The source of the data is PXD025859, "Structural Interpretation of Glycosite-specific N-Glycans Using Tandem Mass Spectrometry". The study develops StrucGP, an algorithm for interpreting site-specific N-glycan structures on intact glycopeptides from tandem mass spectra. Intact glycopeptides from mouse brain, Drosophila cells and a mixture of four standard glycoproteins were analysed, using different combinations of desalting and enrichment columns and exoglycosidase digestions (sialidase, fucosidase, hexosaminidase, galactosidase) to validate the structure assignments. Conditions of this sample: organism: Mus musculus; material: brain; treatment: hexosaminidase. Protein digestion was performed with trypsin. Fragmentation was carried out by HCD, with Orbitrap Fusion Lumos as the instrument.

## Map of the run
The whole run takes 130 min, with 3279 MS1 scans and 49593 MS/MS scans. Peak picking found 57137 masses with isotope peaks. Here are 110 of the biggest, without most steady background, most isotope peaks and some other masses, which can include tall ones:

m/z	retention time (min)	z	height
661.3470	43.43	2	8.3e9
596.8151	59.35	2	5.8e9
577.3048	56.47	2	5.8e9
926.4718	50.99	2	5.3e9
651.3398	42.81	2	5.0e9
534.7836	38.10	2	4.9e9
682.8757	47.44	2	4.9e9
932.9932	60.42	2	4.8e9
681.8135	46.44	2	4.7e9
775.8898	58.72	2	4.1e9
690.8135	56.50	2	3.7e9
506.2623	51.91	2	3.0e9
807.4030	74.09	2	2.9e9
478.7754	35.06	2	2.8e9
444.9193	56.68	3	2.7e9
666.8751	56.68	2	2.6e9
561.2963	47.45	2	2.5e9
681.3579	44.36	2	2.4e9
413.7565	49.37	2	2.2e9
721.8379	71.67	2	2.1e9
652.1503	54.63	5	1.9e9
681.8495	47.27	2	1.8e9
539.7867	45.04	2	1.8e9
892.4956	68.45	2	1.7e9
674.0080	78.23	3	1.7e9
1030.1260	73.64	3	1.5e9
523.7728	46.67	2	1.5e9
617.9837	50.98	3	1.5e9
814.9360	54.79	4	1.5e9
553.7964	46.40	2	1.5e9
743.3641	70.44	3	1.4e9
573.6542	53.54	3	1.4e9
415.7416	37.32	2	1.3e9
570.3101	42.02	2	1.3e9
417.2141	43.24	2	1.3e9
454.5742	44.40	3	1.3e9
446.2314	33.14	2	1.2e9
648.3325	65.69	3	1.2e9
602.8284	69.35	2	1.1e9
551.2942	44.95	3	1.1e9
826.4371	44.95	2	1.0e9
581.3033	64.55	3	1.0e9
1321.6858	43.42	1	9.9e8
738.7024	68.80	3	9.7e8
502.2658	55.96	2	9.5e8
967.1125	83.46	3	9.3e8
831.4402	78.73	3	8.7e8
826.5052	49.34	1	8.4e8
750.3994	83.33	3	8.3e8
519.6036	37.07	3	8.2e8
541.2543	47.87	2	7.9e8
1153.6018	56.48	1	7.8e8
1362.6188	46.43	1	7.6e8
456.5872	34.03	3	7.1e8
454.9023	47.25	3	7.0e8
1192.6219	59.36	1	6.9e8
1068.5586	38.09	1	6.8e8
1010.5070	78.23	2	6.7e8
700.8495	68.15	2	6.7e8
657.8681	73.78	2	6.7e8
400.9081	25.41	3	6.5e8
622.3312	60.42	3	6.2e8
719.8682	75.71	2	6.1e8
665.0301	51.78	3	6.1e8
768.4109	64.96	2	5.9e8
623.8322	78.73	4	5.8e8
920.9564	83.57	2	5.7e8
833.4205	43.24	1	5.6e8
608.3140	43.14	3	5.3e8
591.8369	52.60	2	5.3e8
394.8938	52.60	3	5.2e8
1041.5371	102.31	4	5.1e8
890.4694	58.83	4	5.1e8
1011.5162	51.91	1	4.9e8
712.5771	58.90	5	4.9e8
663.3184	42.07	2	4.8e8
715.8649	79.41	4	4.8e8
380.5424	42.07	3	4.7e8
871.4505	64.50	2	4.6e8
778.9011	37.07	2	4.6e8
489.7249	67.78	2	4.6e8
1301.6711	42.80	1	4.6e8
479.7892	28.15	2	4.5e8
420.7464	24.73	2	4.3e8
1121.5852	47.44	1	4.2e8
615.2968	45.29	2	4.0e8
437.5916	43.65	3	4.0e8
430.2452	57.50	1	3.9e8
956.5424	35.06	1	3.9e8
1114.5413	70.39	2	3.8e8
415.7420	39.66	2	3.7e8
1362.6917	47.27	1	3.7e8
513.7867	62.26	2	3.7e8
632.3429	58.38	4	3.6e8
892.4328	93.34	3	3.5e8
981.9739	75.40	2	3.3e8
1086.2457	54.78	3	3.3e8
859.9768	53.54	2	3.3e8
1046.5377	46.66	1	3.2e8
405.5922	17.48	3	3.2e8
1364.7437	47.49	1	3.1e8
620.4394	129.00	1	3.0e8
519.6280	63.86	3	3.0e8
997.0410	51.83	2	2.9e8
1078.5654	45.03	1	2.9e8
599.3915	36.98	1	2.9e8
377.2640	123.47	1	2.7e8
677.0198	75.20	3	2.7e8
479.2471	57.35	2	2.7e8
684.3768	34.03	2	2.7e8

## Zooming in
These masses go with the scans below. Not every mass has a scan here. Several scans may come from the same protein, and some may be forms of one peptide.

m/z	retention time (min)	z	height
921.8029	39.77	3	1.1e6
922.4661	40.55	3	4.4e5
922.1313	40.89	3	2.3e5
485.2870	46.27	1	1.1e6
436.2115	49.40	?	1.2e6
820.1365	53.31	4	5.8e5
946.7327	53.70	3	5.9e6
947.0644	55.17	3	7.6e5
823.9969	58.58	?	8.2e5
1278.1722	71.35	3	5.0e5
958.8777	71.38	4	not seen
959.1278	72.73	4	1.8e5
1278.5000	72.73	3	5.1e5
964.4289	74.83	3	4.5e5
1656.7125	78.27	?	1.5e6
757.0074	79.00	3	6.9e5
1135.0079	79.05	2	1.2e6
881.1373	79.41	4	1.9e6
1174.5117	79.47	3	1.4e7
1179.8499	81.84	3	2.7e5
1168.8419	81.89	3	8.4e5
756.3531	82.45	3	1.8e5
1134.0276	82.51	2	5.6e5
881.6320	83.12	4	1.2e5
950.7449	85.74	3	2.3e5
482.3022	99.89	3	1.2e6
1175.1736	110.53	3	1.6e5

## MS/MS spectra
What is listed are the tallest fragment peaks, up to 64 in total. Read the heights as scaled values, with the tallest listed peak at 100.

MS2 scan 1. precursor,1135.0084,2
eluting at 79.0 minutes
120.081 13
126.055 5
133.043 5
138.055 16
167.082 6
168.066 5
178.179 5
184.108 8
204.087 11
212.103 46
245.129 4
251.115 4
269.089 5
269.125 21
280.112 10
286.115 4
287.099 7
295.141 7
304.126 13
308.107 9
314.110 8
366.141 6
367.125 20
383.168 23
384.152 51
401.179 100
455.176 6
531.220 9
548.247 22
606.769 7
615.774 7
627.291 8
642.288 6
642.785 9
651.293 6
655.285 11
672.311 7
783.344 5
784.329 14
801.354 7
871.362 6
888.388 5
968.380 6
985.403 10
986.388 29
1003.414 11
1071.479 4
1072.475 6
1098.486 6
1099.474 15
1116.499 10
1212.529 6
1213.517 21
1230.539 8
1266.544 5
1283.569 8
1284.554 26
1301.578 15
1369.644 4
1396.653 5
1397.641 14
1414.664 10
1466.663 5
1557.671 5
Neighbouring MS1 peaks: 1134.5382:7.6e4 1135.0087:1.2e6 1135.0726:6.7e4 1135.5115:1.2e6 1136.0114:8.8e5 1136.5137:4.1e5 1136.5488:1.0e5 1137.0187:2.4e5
Proposed peptides:
* QTFTGHESDINAIC(+57.02)FFPNGN - confident
Identified fragments: 401.179: y(4), 384.152: y(4)-17, 212.103: b(2)-18, 986.388: b(9)-17, 1284.554: b(12)-17, 383.168: y(4)-18, 548.247: y(5), 1213.517: b(11)-17, 269.125: PNG internal, 1099.474: b(10)-17, 1301.578: b(12), 784.329: b(7)-17, 1397.641: b(13)-17, 120.081: Imm-F, 304.126: y(3), 655.285: b(6)-17, 1003.414: b(9), 1414.664: b(13), 1116.499: b(10), 985.403: b(9)-18, 280.112: C(+57.02)F-28 internal, 531.220: y(5)-17, 308.107: C(+57.02)F internal, 642.785: b(12)-17^2, 1283.569: b(12)-18, 1230.539: b(11), 801.354: b(7), 287.099: y(3)-17, 615.774: b(11)^2, 672.311: b(6), 606.769: b(11)-18^2, 651.293: b(12)^2, 642.288: b(12)-18^2, 1098.486: b(10)-18, 1212.529: b(11)-18, 455.176: C(+57.02)FF internal, 871.362: b(8)-17, 133.043: Imm-C(cam), 1557.671: b(14)-17, 1396.653: b(13)-18, 888.388: b(8), 783.344: b(7)-18, 286.115: y(3)-18, 245.129: FP internal

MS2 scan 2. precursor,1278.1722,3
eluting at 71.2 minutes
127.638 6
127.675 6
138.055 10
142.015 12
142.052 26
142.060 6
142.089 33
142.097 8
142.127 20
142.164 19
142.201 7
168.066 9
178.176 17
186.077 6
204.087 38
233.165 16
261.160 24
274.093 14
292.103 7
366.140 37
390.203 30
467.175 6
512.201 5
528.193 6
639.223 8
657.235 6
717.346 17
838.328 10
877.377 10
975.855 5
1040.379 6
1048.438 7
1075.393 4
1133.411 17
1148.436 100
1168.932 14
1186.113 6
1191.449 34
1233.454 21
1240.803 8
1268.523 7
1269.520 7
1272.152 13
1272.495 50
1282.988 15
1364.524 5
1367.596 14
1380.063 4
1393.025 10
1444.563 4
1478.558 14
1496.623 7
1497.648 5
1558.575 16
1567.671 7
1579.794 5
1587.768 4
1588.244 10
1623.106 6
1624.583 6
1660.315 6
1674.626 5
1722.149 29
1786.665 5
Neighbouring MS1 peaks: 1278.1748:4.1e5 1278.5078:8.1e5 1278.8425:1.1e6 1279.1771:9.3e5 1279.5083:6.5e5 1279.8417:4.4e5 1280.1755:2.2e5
Proposed peptides:
* LFEPTEC(+57.02)GNGYVEAGEEC(+57.02)DC(+57.02)GFHVEC(+57.02)YGVC(+57.02)C(+57.02)K - confident
Identified fragments: 1148.436: y(29)^3, 1272.495: parent-17^3, 1191.449: y(30)^3, 390.203: b(3), 1722.149: y(29)^2, 261.160: b(2), 1233.454: y(20)^2, 717.346: b(6), 1133.411: y(18)^2, 233.165: a(2), 1558.575: y(26)^2, 1282.988: y(21)^2, 1168.932: y(19)^2, 1478.558: y(25)^2, 1367.596: b(12), 1272.152: parent-18^3, 1393.025: y(23)^2, 838.328: y(13)^2, 877.377: b(7), 1269.520: b(11) isotope, 1048.438: b(9), 1268.523: b(11), 1567.671: b(14), 1496.623: b(13), 467.175: y(3), 1623.106: y(27)^2, 1040.379: y(16)^2, 1364.524: y(22)^2, 1786.665: y(30)^2, 975.855: y(15)^2, 1075.393: y(8)

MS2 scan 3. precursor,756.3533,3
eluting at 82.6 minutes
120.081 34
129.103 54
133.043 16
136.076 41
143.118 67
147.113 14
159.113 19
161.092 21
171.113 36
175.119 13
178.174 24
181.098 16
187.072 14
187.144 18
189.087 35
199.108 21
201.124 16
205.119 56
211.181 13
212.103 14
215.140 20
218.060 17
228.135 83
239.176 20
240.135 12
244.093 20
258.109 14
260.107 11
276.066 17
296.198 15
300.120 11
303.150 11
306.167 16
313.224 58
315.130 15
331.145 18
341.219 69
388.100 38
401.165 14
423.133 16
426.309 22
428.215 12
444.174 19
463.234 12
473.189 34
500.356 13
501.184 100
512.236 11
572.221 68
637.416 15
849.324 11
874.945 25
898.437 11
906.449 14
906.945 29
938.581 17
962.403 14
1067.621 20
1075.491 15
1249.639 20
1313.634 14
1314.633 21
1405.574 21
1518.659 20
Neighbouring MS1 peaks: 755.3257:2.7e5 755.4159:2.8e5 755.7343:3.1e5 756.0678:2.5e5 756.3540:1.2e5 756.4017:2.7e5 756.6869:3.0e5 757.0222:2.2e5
Proposed peptides:
* ADQELMTYSHDNIIC(+57.02)GITSV - probable
Identified fragments: 205.119: y(2), 136.076: Imm-Y, 1405.574: b(12), 1518.659: b(13), 444.174: b(4), 133.043: Imm-C(cam), 306.167: y(3), 1075.491: b(19)^2, 315.130: b(3), 187.072: b(2)

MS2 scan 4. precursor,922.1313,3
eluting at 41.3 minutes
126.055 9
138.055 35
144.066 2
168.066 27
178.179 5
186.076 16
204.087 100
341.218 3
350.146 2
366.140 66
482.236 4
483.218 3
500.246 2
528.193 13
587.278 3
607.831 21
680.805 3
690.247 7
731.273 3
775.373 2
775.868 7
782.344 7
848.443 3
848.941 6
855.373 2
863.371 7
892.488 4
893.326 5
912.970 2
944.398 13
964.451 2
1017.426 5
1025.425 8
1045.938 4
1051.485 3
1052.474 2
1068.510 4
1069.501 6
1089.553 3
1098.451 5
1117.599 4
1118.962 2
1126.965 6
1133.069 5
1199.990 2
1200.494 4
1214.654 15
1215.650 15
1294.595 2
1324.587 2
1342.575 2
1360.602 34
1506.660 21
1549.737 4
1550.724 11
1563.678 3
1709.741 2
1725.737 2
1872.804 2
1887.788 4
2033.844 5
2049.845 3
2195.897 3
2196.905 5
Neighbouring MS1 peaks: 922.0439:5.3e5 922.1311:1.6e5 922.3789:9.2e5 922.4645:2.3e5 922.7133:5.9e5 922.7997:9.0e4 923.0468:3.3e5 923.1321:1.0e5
Proposed peptides:
* GSGVAQSPQQQ(+0.98)PQQQPPQPQQPTPPK - unlikely
* GSGVAQSPQQQPQ(+0.98)QQPPQPQQPTPPK - unlikely
* GSGVAQSPQ(+0.98)QQPQQQPPQPQQPTPPK - unlikely
* GSGVAQSPQQQPQQQ(+0.98)PPQPQQPTPPK - unlikely
Identified fragments for the first candidate: 607.831: y(11)^2, 1215.650: y(11) isotope, 1214.654: y(11), 1550.724: b(15), 1069.501: b(11), 848.941: y(15)^2 isotope, 1133.069: y(20)^2, 892.488: y(8), 1117.599: y(10), 482.236: b(6)-18, 1051.485: b(11)-18, 1089.553: y(19)^2, 848.443: y(15)^2, 483.218: b(6)-17, 587.278: b(7), 341.218: y(3), 500.246: b(6), 912.970: y(16)^2, 1052.474: b(11)-17, 1294.595: b(13)

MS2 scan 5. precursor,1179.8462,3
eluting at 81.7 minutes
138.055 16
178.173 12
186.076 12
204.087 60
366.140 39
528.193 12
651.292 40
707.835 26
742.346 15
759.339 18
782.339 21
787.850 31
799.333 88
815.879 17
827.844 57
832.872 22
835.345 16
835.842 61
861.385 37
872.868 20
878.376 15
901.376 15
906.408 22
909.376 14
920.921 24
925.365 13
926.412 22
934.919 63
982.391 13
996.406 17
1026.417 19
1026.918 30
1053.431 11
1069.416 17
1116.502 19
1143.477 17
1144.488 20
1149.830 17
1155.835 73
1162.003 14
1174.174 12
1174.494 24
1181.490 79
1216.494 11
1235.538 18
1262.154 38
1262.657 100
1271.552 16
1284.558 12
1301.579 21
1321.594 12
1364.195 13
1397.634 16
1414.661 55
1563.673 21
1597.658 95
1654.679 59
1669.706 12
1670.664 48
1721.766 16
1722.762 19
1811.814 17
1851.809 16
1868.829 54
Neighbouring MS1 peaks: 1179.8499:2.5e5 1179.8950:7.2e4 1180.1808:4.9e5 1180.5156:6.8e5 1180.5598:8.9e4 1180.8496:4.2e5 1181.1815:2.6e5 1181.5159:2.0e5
Proposed peptides: no confident match

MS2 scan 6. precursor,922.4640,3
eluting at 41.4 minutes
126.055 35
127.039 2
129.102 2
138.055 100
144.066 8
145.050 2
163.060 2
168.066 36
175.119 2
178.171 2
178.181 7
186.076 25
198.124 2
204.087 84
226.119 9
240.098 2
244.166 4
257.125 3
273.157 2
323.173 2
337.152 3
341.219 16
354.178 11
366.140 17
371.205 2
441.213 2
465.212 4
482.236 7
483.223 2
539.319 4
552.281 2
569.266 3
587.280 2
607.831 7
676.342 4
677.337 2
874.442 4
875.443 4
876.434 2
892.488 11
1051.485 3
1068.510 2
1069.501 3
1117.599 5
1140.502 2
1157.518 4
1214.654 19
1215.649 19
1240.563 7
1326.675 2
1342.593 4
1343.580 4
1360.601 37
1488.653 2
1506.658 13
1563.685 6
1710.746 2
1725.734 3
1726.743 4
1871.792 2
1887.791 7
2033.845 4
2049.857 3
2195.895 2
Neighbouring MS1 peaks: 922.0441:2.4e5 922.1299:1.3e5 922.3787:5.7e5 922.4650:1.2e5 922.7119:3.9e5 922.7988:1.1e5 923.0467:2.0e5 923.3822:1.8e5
Proposed peptides:
* GSGVAQSPQQQPQ(+0.98)QQPPQPQQPTPPK with an M+1 precursor - possible
* GSGVAQSPQ(+0.98)QQPQQQPPQPQQPTPPK with an M+1 precursor - unlikely
* GSGVAQSPQQQPQQ(+0.98)Q(+0.98)PPQPQQPTPPK - unlikely
Identified fragments for the first candidate: 1215.649: y(11) isotope, 1214.654: y(11), 341.219: y(3), 892.488: y(8), 354.178: b(5)-18, 482.236: b(6)-18, 607.831: y(11)^2, 1117.599: y(10), 539.319: y(5), 244.166: y(2), 569.266: b(7)-18, 1051.485: b(11)-17, 129.102: y(1)-18, 483.223: b(6)-17, 587.280: b(7), 1068.510: b(11)

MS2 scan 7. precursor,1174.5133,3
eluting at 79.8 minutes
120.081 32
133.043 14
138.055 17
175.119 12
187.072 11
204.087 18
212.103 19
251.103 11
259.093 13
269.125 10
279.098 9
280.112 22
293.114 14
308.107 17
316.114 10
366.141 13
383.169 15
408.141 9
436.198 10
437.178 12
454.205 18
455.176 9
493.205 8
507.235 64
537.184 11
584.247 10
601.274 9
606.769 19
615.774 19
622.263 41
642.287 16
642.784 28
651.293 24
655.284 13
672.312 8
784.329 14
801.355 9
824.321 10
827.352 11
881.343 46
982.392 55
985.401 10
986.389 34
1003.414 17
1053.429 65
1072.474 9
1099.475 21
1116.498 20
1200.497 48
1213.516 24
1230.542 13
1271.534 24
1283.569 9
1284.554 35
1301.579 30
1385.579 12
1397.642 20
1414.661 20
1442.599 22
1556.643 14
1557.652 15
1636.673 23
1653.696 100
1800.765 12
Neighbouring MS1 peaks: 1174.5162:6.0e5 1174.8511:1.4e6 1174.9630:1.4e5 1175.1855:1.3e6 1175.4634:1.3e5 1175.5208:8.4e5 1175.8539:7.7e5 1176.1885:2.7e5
Compared with scan 1, this peptide measures about 1252.52 Da heavier. Recurring here: that scan's b(7), b(9), b(10), b(11), b(11)^2, b(12), b(12)^2 and b(13). Moved by the same mass: that scan's y(3) to 1556.643 (y(15) here), y(4) to 1653.696 (y(16) here), y(5) to 1800.765 (y(17) here).
Proposed peptides:
* QTFTGHESDINAIC(+57.02)FFPNGNAFATGSDDATC(+57.02)R - confident
Identified fragments: 1653.696: y(16), 1053.429: y(10), 507.235: y(4), 982.392: y(9), 1200.497: y(11), 881.343: y(8), 622.263: y(5), 1284.554: b(12)-17, 986.389: b(9)-17, 120.081: Imm-F, 1301.579: b(12), 642.784: b(12)-17^2, 1213.516: b(11)-17, 1271.534: y(12), 651.293: b(12)^2, 1636.673: y(16)-17, 1442.599: y(14), 280.112: C(+57.02)F-28 internal, 1099.475: b(10)-17, 1116.498: b(10), 1397.642: b(13)-17, 1414.661: b(13), 615.774: b(11)^2, 212.103: b(2)-18, 606.769: b(11)-18^2, 454.205: PNGNA internal, 1003.414: b(9), 308.107: C(+57.02)F internal, 642.287: b(12)-18^2, 383.169: PNGN internal, 1557.652: y(15) isotope, 1556.643: y(15), 133.043: Imm-C(cam), 784.329: b(7)-17, 1230.542: b(11), 655.284: b(6)-17, 1385.579: y(13), 175.119: y(1), 1800.765: y(17), 827.352: y(16)^2, 187.072: DA internal, 985.401: b(9)-18, 824.321: y(7), 436.198: y(3), 269.125: PNG internal, 455.176: C(+57.02)FF internal, 1283.569: b(12)-18, 801.355: b(7), 601.274: PNGNAF internal, 672.312: b(6), 493.205: b(9)-18^2

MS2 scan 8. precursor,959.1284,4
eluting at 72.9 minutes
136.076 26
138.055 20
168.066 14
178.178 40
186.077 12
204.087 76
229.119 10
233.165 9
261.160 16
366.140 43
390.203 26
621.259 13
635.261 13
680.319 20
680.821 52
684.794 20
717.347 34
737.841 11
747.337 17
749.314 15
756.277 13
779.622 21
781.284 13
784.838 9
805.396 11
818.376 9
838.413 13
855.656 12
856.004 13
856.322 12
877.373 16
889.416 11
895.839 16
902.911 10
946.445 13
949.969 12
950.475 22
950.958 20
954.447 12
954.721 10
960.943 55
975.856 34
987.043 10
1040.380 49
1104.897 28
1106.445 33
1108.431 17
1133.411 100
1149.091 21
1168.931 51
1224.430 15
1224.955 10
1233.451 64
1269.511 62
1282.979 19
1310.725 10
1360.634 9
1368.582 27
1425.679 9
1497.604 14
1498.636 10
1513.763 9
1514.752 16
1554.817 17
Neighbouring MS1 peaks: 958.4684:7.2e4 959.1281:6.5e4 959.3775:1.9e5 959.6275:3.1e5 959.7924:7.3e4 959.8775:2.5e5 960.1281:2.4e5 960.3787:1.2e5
Compared with scan 2, the neutral mass is about 0.99 Da heavier. Shared peaks include that scan's b(6), b(7), y(15)^2, y(16)^2, y(18)^2, y(19)^2, y(20)^2 and y(21)^2. Moved by the same mass: that scan's b(11) to 1269.511, b(12) to 1368.582.
Proposed peptides:
* LFEPTEC(+57.02)GN(+0.98)GYVEAGEEC(+57.02)DC(+57.02)GFHVEC(+57.02)YGVC(+57.02)C(+57.02)K - probable
Identified fragments: 1133.411: y(18)^2, 1233.451: y(20)^2, 1269.511: b(11), 1168.931: y(19)^2, 1040.380: y(16)^2, 717.347: b(6), 975.856: y(15)^2, 1106.445: b(10), 1104.897: y(17)^2, 1368.582: b(12), 136.076: Imm-Y, 390.203: b(3), 779.622: y(19)^3, 1282.979: y(21)^2, 261.160: b(2), 877.373: b(7), 895.839: y(14)^2, 749.314: y(12)-18^2, 855.656: y(21)^3, 229.119: VE internal, 233.165: a(2)

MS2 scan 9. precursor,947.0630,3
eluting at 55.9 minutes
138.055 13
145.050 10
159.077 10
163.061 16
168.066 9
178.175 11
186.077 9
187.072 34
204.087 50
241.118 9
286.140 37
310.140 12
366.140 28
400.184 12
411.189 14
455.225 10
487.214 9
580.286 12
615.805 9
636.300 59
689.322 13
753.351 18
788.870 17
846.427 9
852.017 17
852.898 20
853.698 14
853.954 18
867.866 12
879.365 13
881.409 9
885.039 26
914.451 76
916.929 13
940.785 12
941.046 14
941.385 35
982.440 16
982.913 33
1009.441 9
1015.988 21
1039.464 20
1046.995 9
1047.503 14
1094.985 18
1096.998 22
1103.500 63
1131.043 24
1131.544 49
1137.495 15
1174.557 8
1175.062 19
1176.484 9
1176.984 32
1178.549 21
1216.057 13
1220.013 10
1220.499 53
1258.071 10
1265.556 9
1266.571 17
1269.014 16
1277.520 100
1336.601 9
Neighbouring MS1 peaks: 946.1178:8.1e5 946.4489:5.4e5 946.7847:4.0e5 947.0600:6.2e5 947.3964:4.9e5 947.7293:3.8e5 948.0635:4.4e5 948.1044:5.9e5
Proposed peptides:
* DAVNSC(+57.02)DITEYC(+57.02)TGDSGQ(+0.98)C(+57.02)PPNLHK - possible
* DAVNSC(+57.02)DITEYC(+57.02)TGDSGQC(+57.02)PPN(+0.98)LHK - unlikely
Identified fragments for the first candidate: 1277.520: y(22)^2, 1220.499: y(21)^2, 286.140: b(3), 941.385: parent-17^3, 187.072: b(2), 982.913: y(17)^2, 1176.984: y(20)^2, 885.039: y(23)^3, 1039.464: y(18)^2, 852.017: y(22)^3, 1269.014: y(22)-17^2, 400.184: b(4), 867.866: y(15)^2, 159.077: a(2), 487.214: b(5)

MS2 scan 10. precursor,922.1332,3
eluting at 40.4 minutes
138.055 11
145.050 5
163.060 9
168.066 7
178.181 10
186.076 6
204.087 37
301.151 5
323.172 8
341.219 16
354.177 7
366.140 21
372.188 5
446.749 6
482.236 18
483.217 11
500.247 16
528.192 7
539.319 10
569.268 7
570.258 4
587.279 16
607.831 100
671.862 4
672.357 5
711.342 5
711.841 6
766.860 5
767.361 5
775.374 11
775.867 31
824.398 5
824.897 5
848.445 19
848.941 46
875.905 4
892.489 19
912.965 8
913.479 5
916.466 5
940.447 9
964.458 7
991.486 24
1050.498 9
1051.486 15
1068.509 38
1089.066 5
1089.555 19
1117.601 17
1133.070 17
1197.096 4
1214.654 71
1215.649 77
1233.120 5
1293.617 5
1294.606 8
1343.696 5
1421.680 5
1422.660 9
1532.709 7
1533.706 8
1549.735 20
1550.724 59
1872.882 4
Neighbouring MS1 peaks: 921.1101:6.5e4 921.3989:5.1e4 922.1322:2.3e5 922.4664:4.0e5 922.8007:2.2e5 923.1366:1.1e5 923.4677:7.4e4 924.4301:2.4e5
Proposed peptides:
* GSGVAQSPQQQPQQQ(+0.98)PPQPQQPTPPK - probable
* GSGVAQSPQQQPQQ(+0.98)QPPQPQQPTPPK - unlikely
* GSGVAQSPQQQPQ(+0.98)QQPPQPQQPTPPK - unlikely
Identified fragments for the first candidate: 607.831: y(11)^2, 1215.649: y(11) isotope, 1214.654: y(11), 1550.724: b(15), 848.941: y(15)^2, 1068.509: b(11), 892.489: y(8), 1089.555: y(19)^2, 482.236: b(6)-18, 1133.070: y(20)^2, 1117.601: y(10), 500.247: b(6), 587.279: b(7), 341.219: y(3), 1051.486: b(11)-17, 483.217: b(6)-17, 539.319: y(5), 940.447: b(10), 1050.498: b(11)-18, 323.172: PPQ internal, 912.965: y(16)^2, 1533.706: b(15)-17, 1532.709: b(15)-18, 569.268: b(7)-18, 354.177: b(5)-18, 446.749: y(8)^2, 672.357: y(12)^2, 1343.696: y(12), 1293.617: b(13), 301.151: b(4), 372.188: b(5), 1421.680: b(14), 1872.882: b(18), 570.258: b(7)-17, 1197.096: y(21)^2

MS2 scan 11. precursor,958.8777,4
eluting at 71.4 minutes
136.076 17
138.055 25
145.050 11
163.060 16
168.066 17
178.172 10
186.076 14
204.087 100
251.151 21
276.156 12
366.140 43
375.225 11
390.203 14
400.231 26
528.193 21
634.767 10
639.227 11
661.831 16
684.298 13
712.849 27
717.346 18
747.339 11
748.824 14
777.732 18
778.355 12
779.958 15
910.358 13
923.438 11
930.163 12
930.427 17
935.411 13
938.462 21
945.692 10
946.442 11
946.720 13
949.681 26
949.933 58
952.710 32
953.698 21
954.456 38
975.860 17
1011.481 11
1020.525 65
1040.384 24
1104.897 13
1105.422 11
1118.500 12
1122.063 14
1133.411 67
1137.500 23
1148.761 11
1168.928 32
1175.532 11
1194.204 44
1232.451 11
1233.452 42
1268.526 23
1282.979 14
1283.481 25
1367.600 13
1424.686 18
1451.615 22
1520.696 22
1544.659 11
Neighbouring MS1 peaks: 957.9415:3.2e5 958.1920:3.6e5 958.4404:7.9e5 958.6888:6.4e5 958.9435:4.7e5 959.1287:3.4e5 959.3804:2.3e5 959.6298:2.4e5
Same neutral mass as scan 2, in a different charge state and at about the same time. Shared peaks include scan 2's b(11), b(12), y(15)^2, y(16)^2, y(18)^2, y(19)^2, y(20)^2 and y(21)^2.
Proposed peptides:
* LFEPTEC(+57.02)GNGYVEAGEEC(+57.02)DC(+57.02)GFHVEC(+57.02)YGVC(+57.02)C(+57.02)K - probable
Identified fragments: 1133.411: y(18)^2, 1233.452: y(20)^2, 1168.928: y(19)^2, 1283.481: y(21)^2 isotope, 1040.384: y(16)^2, 1268.526: b(11), 717.346: b(6), 975.860: y(15)^2, 136.076: Imm-Y, 390.203: b(3), 1282.979: y(21)^2, 1104.897: y(17)^2, 1367.600: b(12)

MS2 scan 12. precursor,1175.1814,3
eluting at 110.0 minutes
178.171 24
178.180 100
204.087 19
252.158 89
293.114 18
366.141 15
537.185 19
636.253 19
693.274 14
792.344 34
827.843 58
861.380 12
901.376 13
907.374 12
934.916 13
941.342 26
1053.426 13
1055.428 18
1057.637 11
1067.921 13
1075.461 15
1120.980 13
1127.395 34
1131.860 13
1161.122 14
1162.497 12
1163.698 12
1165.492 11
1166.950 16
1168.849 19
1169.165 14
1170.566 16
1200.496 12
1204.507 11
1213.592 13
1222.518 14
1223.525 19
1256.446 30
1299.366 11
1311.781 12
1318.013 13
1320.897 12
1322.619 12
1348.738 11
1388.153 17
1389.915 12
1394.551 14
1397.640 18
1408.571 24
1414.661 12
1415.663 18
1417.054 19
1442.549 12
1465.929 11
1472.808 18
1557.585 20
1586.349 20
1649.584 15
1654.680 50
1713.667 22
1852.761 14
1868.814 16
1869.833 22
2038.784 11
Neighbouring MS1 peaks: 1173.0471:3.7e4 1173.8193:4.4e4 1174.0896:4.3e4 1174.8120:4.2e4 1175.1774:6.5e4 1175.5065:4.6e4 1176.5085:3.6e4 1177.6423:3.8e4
Proposed peptides:
* QTFTGHESDINAIC(+57.02)FFPN(+0.98)GNAFATGSDDATC(+57.02)R with an M+1 precursor - possible
Identified fragments: 827.843: y(16)^2, 1654.680: y(16), 1869.833: b(16) isotope, 1415.663: b(13) isotope, 1397.640: b(13)-17, 1868.814: b(16), 1169.165: parent-17^3, 934.916: b(16)^2, 901.376: y(17)^2, 1053.426: y(10), 1200.496: y(11), 1414.661: b(13), 861.380: b(15)^2

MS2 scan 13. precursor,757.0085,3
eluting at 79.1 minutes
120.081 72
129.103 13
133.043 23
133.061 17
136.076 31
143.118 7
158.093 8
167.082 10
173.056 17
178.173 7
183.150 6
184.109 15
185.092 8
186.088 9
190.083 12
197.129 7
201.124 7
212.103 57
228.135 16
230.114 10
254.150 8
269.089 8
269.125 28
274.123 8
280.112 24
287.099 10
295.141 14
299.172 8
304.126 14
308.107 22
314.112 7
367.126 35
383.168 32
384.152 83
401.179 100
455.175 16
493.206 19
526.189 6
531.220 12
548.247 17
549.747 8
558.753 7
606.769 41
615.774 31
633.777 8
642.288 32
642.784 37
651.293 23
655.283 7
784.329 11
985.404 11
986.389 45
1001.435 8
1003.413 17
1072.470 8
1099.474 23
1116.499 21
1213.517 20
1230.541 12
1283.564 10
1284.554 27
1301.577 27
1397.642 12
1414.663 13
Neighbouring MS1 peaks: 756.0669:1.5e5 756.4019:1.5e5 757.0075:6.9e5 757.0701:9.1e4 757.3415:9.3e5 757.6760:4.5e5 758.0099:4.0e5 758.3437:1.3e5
Same neutral mass as scan 1, at another charge and at about the same time. The peaks in common include scan 1's b(11), b(11)^2, b(12), b(12)^2, b(13), y(3), y(4) and y(5).
Proposed peptides:
* QTFTGHESDINAIC(+57.02)FFPNGN - confident
Identified fragments: 401.179: y(4), 384.152: y(4)-17, 120.081: Imm-F, 212.103: b(2)-18, 986.389: b(9)-17, 606.769: b(11)-18^2, 642.784: b(12)-17^2, 383.168: y(4)-18, 642.288: b(12)-18^2, 615.774: b(11)^2, 269.125: PNG internal, 1284.554: b(12)-17, 1301.577: b(12), 280.112: C(+57.02)F-28 internal, 651.293: b(12)^2, 1099.474: b(10)-17, 133.043: Imm-C(cam), 308.107: C(+57.02)F internal, 1116.499: b(10), 1213.517: b(11)-17, 493.206: b(9)-18^2, 133.061: y(1), 173.056: y(2)-17, 1003.413: b(9), 548.247: y(5), 228.135: IN internal, 455.175: C(+57.02)FF internal, 304.126: y(3), 1414.663: b(13), 190.083: y(2), 531.220: y(5)-17, 1397.642: b(13)-17, 1230.541: b(11), 985.404: b(9)-18, 784.329: b(7)-17, 287.099: y(3)-17, 230.114: b(2), 1283.564: b(12)-18, 186.088: NA internal, 299.172: INA internal, 274.123: IC(+57.02) internal, 549.747: b(10)-18^2, 158.093: NA-28 internal, 558.753: b(10)^2, 655.283: b(6)-17

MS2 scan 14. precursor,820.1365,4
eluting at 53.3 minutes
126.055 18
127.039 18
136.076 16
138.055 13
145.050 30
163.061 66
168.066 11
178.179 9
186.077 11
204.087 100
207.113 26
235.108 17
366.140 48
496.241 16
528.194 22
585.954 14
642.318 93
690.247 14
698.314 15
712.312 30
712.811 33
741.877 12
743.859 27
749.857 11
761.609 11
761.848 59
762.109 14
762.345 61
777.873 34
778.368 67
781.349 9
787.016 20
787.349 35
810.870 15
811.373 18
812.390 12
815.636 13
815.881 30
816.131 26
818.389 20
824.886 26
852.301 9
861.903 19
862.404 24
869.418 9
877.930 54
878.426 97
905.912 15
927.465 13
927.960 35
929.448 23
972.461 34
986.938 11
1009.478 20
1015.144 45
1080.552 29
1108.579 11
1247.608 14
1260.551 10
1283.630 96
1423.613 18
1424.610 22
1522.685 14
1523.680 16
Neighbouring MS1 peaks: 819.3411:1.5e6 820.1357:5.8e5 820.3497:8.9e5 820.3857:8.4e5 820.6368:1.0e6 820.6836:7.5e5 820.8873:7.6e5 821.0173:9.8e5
Proposed peptides:
* SDKYTFENFQYESRAQINHNIAM(+15.99)QNGR - possible
* AYQETSGHLESGYVISGTC(+57.02)QPSEGNLVHQK with an M+1 precursor - unlikely
Identified fragments for the first candidate: 1283.630: y(11), 642.318: y(11)^2, 787.349: b(19)^3 isotope, 927.960: y(16)^2, 712.811: b(11)^2 isotope, 712.312: b(11)^2, 815.881: parent-17^4, 816.131: parent-17^4 isotope, 1424.610: b(11) isotope, 1009.478: y(17)^2, 787.016: b(19)^3, 1423.613: b(11), 1523.680: b(25)^2, 136.076: Imm-Y, 815.636: parent-18^4, 741.877: y(13)^2, 1260.551: b(10)

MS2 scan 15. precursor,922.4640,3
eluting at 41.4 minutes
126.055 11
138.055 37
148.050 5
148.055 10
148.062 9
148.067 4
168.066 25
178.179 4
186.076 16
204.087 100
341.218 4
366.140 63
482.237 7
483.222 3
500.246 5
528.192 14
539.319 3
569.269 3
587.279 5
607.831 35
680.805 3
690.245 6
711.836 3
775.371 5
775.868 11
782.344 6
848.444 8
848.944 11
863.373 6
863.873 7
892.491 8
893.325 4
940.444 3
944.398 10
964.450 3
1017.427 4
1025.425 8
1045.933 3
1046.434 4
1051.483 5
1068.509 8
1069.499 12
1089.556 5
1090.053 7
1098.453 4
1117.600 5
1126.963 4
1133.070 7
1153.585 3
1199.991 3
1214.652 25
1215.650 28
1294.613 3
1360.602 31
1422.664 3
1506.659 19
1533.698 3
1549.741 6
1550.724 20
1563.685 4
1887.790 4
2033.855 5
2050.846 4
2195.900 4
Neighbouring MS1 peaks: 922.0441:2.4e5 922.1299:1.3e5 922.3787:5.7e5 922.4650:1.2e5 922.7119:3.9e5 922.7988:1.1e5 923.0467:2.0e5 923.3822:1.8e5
Proposed peptides:
* GSGVAQSPQQQ(+0.98)PQQQPPQPQQPTPPK with an M+1 precursor - probable
Identified fragments: 607.831: y(11)^2, 1215.650: y(11) isotope, 1214.652: y(11), 1550.724: b(15), 1069.499: b(11), 848.944: y(15)^2 isotope, 848.444: y(15)^2, 892.491: y(8), 1090.053: y(19)^2 isotope, 482.237: b(6)-18, 1133.070: y(20)^2, 1117.600: y(10), 1051.483: b(11)-18, 500.246: b(6), 1089.556: y(19)^2, 587.279: b(7), 341.218: y(3), 1422.664: b(14), 483.222: b(6)-17, 539.319: y(5), 940.444: b(10), 1533.698: b(15)-17, 1294.613: b(13), 569.269: b(7)-18

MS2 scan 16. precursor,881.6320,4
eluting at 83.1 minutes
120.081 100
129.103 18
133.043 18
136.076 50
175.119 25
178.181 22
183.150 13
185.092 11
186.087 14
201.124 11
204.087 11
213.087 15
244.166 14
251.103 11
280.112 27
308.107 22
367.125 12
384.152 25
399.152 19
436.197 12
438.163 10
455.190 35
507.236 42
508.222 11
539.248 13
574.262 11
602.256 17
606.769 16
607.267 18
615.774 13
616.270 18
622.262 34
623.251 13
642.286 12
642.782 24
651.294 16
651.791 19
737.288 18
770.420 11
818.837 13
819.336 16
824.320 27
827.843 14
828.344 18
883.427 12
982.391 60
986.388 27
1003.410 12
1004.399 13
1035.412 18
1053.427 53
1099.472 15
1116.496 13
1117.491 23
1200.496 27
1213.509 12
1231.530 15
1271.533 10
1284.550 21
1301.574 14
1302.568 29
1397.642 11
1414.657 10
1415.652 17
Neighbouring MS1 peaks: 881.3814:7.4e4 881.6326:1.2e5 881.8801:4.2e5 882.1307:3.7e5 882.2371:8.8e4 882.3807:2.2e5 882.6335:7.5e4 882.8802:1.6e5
Proposed peptides:
* QTFTGHESDINAIC(+57.02)FFPNGN(+0.98)AFATGSDDATC(+57.02)R with an M+1 precursor - unlikely
* Q(+0.98)TFTGHESDINAIC(+57.02)FFPN(+0.98)GNAFATGSDDATC(+57.02)R - unlikely
* QTFTGHESDINAIC(+57.02)FFPN(+0.98)GN(+0.98)AFATGSDDATC(+57.02)R - unlikely
* QTFTGHESDIN(+0.98)AIC(+57.02)FFPN(+0.98)GNAFATGSDDATC(+57.02)R - unlikely
Identified fragments for the first candidate: 120.081: Imm-F, 982.391: y(9), 1053.427: y(10), 507.236: y(4), 455.190: PNGN(+0.98)A internal, 622.262: y(5), 1302.568: b(12) isotope, 1200.496: y(11), 986.388: b(9)-17, 280.112: C(+57.02)F-28 internal, 824.320: y(7), 384.152: PNGN(+0.98) internal, 175.119: y(1), 642.782: b(12)-17^2, 1117.491: b(20)-18^2, 308.107: C(+57.02)F internal, 1284.550: b(12)-17, 651.791: b(12)^2 isotope, 1035.412: y(10)-18, 616.270: b(11)^2 isotope, 607.267: b(11)-18^2 isotope, 828.344: y(16)^2 isotope, 133.043: Imm-C(cam), 737.288: y(6), 1415.652: b(13) isotope, 602.256: PNGN(+0.98)AF internal, 651.294: b(12)^2, 606.769: b(11)-18^2, 819.336: y(16)-17^2, 213.087: b(2)-17, 1099.472: b(10)-17, 827.843: y(16)^2, 1301.574: b(12), 186.087: NA internal, 615.774: b(11)^2, 818.837: y(16)-18^2, 1116.496: b(10), 1003.410: b(9), 1213.509: b(11)-17, 642.286: b(12)-18^2, 436.197: y(3), 1397.642: b(13)-17, 1271.533: y(12), 1414.657: b(13)

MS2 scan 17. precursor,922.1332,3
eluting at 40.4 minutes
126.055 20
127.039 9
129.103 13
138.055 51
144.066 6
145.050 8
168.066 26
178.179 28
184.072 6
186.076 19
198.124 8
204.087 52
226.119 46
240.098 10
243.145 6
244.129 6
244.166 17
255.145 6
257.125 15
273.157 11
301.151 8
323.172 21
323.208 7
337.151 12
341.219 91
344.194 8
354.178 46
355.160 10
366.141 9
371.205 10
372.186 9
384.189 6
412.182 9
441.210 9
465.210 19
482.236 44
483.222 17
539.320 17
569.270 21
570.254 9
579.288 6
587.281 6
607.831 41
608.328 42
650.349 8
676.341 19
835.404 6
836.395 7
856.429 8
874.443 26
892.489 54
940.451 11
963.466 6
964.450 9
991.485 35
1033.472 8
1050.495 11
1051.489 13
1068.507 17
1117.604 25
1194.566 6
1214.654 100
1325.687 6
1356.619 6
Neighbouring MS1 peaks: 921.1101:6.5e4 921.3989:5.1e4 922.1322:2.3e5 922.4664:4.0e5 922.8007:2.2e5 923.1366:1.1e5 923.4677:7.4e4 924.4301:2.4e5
Proposed peptides:
* GSGVAQSPQQQPQQQPPQPQQPTPPK with an M+1 precursor - possible
* GSGVAQSPQQQPQQ(+0.98)QPPQPQQPTPPK - unlikely
* GSGVAQSPQQQPQQQ(+0.98)PPQPQQPTPPK - unlikely
* GSGVAQSPQQQPQ(+0.98)QQPPQPQQPTPPK - unlikely
Identified fragments for the first candidate: 1214.654: y(11), 341.219: y(3), 892.489: y(8), 226.119: PQ internal, 354.178: b(5)-18, 482.236: b(6)-18, 608.328: y(11)^2 isotope, 607.831: y(11)^2, 1117.604: y(10), 569.270: b(7)-18, 323.172: QPP internal, 676.341: PQQQPP internal, 244.166: y(2), 539.320: y(5), 483.222: b(6)-17, 1068.507: b(11), 257.125: QQ internal, 1051.489: b(11)-17, 129.103: y(1)-18, 273.157: a(4), 940.451: b(10), 1050.495: b(11)-18, 570.254: b(7)-17, 372.186: b(5), 441.210: QSPQ internal, 301.151: b(4), 198.124: PQ-28 internal, 650.349: y(6)-17, 344.194: a(5), 323.208: y(3)-18, 587.281: b(7), 1325.687: y(12)-17, 384.189: AQSP internal, 184.072: b(3)-18, 579.288: PQQQP internal, 244.129: SGV internal

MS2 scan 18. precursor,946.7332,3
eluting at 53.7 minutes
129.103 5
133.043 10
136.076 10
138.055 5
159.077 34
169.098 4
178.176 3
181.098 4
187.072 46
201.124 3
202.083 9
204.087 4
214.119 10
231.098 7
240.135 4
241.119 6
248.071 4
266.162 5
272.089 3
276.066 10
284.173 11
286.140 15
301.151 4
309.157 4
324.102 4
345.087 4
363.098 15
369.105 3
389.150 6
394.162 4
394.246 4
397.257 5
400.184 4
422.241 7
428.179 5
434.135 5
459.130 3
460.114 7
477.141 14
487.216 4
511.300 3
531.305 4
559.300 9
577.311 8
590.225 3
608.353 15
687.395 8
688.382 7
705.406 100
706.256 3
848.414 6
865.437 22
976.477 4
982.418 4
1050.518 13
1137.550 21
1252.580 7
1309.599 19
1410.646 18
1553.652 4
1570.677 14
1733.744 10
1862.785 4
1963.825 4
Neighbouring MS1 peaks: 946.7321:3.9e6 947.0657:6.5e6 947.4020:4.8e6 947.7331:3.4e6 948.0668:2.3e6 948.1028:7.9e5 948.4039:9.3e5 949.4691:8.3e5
Proposed peptides:
* DAVNSC(+57.02)DITEYC(+57.02)TGDSGQC(+57.02)PPNLHK - confident
Identified fragments: 705.406: y(6), 187.072: b(2), 159.077: a(2), 865.437: y(7), 1137.550: y(10), 1309.599: y(12), 1410.646: y(13), 286.140: b(3), 363.098: SC(+57.02)D internal, 608.353: y(5), 477.141: NSC(+57.02)D internal, 1570.677: y(14), 1050.518: y(9), 284.173: y(2), 136.076: Imm-Y, 1733.744: y(15), 276.066: C(+57.02)D internal, 214.119: VN internal, 133.043: Imm-C(cam), 559.300: PPNLH internal, 202.083: NS internal, 231.098: TE internal, 422.241: PPNL internal, 688.382: y(6)-17, 1252.580: y(11), 389.150: C(+57.02)DI internal, 848.414: y(7)-17, 266.162: y(2)-18, 129.103: y(1)-18, 397.257: y(3), 434.135: C(+57.02)TGD internal, 248.071: SC(+57.02) internal, 1553.652: y(14)-17, 309.157: PPN internal, 982.418: y(17)^2, 394.162: TEY internal, 400.184: b(4), 1963.825: y(17), 1862.785: y(16), 301.151: VNS internal, 487.216: b(5), 324.102: YC(+57.02) internal, 976.477: y(8)-17, 345.087: SC(+57.02)D-18 internal, 511.300: y(4)

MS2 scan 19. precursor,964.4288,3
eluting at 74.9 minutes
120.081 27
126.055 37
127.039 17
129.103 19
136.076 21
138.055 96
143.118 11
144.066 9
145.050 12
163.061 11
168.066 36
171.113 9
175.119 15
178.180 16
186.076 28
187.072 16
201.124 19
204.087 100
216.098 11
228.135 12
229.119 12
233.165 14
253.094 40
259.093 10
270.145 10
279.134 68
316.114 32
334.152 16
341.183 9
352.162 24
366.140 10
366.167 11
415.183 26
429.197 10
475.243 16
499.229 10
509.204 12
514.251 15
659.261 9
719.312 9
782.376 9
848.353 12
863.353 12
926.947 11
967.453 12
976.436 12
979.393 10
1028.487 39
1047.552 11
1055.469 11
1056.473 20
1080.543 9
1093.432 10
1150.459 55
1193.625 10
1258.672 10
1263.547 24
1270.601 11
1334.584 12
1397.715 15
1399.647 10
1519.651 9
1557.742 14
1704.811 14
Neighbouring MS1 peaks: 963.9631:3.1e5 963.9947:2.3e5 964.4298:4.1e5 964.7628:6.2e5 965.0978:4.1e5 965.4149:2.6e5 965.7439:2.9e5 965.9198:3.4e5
Proposed peptides:
* HDVFC(+57.02)GFLLC(+57.02)TNLTR plus an N-glycan near 1038 Da; its composition is open - probable
Identified fragments: 204.087: HexNAc, 138.055: HexNAc fragment, 253.094: b(2), 1028.487: Y1^2, 168.066: HexNAc-2H2O, 186.076: HexNAc-H2O, 120.081: Imm-F, 352.162: b(3), 334.152: b(3)-18, 175.119: y(1), 976.436: b(8), 863.353: b(7), 926.947: Y0^2, 499.229: b(4), 366.140: HexHexNAc, 144.066: HexNAc fragment, 659.261: b(5)

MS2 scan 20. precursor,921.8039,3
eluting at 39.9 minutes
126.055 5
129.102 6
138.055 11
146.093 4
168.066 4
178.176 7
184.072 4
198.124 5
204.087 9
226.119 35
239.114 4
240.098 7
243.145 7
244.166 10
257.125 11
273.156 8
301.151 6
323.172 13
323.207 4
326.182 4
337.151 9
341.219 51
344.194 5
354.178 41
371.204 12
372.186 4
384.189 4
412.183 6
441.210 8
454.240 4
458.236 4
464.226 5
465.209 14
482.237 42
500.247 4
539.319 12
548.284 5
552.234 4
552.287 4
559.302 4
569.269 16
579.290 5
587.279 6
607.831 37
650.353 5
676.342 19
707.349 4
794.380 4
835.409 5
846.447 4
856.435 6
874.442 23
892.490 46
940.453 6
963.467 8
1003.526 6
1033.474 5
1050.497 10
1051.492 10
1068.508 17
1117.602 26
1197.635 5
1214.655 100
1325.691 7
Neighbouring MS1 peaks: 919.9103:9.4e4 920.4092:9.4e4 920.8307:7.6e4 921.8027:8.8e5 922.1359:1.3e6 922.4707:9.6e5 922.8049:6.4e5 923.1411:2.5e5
Relative to scan 10, the neutral mass is about 0.99 Da lighter. Shared peaks include scan 10's b(10), b(11), y(3), y(5), y(8), y(10), y(11) and y(11)^2.
Proposed peptides:
* GSGVAQSPQQQPQQQPPQPQQPTPPK - probable
Identified fragments: 1214.655: y(11), 341.219: y(3), 892.490: y(8), 482.237: b(6)-18, 354.178: b(5)-18, 607.831: y(11)^2, 226.119: PQ internal, 1117.602: y(10), 676.342: PQQQPP internal, 1068.508: b(11), 569.269: b(7)-18, 323.172: QPP internal, 539.319: y(5), 257.125: QQ internal, 1051.492: b(11)-18 isotope, 1050.497: b(11)-18, 244.166: y(2), 273.156: a(4), 441.210: QSPQ internal, 1325.691: y(12)-17, 301.151: b(4), 1003.526: y(9)-17, 940.453: b(10), 587.279: b(7), 129.102: y(1)-18, 198.124: PQ-28 internal, 1197.635: y(11)-17, 650.353: y(6)-17, 579.290: PQQQP internal, 344.194: a(5), 548.284: PPQPQ internal, 500.247: b(6), 372.186: b(5), 323.207: y(3)-18, 707.349: PQQQPQ internal, 184.072: b(3)-18, 384.189: AQSP internal, 794.380: b(9)-18, 559.302: y(10)^2

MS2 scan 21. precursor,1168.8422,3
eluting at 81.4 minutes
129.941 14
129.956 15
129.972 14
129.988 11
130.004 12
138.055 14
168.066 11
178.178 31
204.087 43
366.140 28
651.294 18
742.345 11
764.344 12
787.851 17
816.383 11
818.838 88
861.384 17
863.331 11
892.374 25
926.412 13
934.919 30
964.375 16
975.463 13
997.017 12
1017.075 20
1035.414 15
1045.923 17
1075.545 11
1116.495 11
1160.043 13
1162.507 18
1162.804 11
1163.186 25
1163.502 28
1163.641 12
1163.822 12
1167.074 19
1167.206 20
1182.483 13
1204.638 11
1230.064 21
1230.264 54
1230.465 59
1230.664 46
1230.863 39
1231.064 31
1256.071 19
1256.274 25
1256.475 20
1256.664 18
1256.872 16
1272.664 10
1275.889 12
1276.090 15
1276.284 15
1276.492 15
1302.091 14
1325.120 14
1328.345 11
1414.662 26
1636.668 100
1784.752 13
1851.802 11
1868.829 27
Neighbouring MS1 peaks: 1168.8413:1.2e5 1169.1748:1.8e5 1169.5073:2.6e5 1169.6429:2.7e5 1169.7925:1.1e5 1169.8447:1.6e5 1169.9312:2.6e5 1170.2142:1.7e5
Proposed peptides:
* QTFTGHESDINAIC(+57.02)FFPN(-17.03)GNAFATGSDDATC(+57.02)R - unlikely
* QTFTGHESDINAIC(+57.02)FFPNGN(-17.03)AFATGSDDATC(+57.02)R - unlikely
Identified fragments for the first candidate: 1636.668: y(16), 818.838: y(16)^2, 934.919: b(16)^2, 366.140: PN(-17.03)GN internal, 1868.829: b(16), 1414.662: b(13), 892.374: y(17)^2, 651.294: b(12)^2, 787.851: b(14)^2, 1045.923: y(19)^2, 861.384: b(15)^2, 964.375: y(9)-18, 1035.414: y(10)-18, 926.412: b(16)-17^2, 1182.483: y(11)-18, 1851.802: b(16)-17, 1116.495: b(10), 863.331: y(8)-18

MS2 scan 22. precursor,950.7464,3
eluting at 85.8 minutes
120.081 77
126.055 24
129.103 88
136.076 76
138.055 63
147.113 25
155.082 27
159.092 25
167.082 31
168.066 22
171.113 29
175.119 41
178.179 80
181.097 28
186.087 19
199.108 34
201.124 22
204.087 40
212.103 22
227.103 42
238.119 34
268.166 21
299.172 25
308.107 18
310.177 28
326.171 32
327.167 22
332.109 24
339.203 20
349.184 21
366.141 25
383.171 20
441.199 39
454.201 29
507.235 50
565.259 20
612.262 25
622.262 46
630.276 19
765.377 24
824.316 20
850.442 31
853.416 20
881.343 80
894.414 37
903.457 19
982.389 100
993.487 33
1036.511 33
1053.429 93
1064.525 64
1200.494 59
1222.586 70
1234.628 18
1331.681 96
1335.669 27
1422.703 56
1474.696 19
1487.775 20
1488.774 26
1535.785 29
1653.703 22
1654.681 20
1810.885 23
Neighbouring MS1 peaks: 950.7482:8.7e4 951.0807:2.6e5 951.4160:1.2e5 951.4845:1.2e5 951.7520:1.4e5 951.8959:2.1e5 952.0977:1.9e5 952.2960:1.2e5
Relative to scan 7, the neutral mass is about 671.30 Da lighter. Recurring here: that scan's y(4), y(5), y(7), y(8), y(9), y(10), y(11) and y(16). Shifted by that mass: scan 7's b(9) to 332.109 (b(3) here), b(12) to 630.276 (b(6) here).
Proposed peptides:
* ESDINAIC(+57.02)FFPNGNAFATGSDDATC(+57.02)R - probable
Identified fragments: 982.389: y(9), 1053.429: y(10), 881.343: y(8), 120.081: Imm-F, 1200.494: y(11), 507.235: y(4), 622.262: y(5), 175.119: y(1), 612.262: b(6)-18, 299.172: INA internal, 332.109: b(3), 1653.703: y(16), 383.171: PNGN internal, 824.316: y(7), 630.276: b(6)

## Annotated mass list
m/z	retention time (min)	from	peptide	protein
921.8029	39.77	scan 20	GSGVAQSPQQQPQQQPPQPQQPTPPK	Pacs1
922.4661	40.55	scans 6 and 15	GSGVAQSPQQQ(+0.98)PQQQPPQPQQPTPPK with an M+1 precursor	Pacs1
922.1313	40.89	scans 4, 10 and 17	GSGVAQSPQQQPQQQ(+0.98)PPQPQQPTPPK (site uncertain)	Pacs1
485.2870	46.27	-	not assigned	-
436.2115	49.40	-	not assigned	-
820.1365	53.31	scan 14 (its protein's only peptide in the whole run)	SDKYTFENFQYESRAQINHNIAM(+15.99)QNGR (uncertain)	Myoz2, if the peptide is right (rests on one peptide)
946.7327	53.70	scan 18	DAVNSC(+57.02)DITEYC(+57.02)TGDSGQC(+57.02)PPNLHK	Adam23
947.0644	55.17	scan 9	DAVNSC(+57.02)DITEYC(+57.02)TGDSGQ(+0.98)C(+57.02)PPNLHK (only a guess)	Adam23, if the peptide is right
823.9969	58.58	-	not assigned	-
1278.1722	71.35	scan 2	LFEPTEC(+57.02)GNGYVEAGEEC(+57.02)DC(+57.02)GFHVEC(+57.02)YGVC(+57.02)C(+57.02)K	Adam23
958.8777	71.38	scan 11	LFEPTEC(+57.02)GNGYVEAGEEC(+57.02)DC(+57.02)GFHVEC(+57.02)YGVC(+57.02)C(+57.02)K	Adam23
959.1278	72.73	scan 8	LFEPTEC(+57.02)GN(+0.98)GYVEAGEEC(+57.02)DC(+57.02)GFHVEC(+57.02)YGVC(+57.02)C(+57.02)K	Adam23
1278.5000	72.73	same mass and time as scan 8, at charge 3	LFEPTEC(+57.02)GN(+0.98)GYVEAGEEC(+57.02)DC(+57.02)GFHVEC(+57.02)YGVC(+57.02)C(+57.02)K	Adam23
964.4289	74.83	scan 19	HDVFC(+57.02)GFLLC(+57.02)TNLTR carrying about 1038 Da of N-glycan of unsettled composition	Adam23
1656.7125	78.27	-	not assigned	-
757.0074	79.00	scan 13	QTFTGHESDINAIC(+57.02)FFPNGN	Gnb1
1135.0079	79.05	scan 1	QTFTGHESDINAIC(+57.02)FFPNGN	Gnb1
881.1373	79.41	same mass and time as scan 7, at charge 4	QTFTGHESDINAIC(+57.02)FFPNGNAFATGSDDATC(+57.02)R	Gnb1
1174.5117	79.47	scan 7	QTFTGHESDINAIC(+57.02)FFPNGNAFATGSDDATC(+57.02)R	Gnb1
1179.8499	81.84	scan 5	not assigned	-
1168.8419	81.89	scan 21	QTFTGHESDINAIC(+57.02)FFPN(-17.03)GNAFATGSDDATC(+57.02)R (only a guess)	Gnb1, if the peptide is right
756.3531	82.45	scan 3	ADQELMTYSHDNIIC(+57.02)GITSV	Gnb1
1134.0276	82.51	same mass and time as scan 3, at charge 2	ADQELMTYSHDNIIC(+57.02)GITSV	Gnb1
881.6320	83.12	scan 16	QTFTGHESDINAIC(+57.02)FFPNGN(+0.98)AFATGSDDATC(+57.02)R with an M+1 precursor (only a guess)	Gnb1, if the peptide is right
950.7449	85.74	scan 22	ESDINAIC(+57.02)FFPNGNAFATGSDDATC(+57.02)R	Gnb1
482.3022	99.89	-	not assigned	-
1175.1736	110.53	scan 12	QTFTGHESDINAIC(+57.02)FFPN(+0.98)GNAFATGSDDATC(+57.02)R with an M+1 precursor (uncertain)	Gnb1, if the peptide is right

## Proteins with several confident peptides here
- Scans 1, 3, 7, 13 and 22: 4 peptides of Guanine nucleotide-binding protein G(I)/G(S)/G(T) subunit beta-1 (Gnb1, P62874). These scans cover residues 220-251 and 257-276 of its 340 residues. Scans 12, 16 and 21 may belong here too.
- Scans 2, 8, 11, 18 and 19: 3 peptides of Disintegrin and metalloproteinase domain-containing protein 23 (Adam23, Q9R1V7). These scans cover residues 496-527, 559-583 and 650-664 of its 829 residues. Scan 9 may belong here too.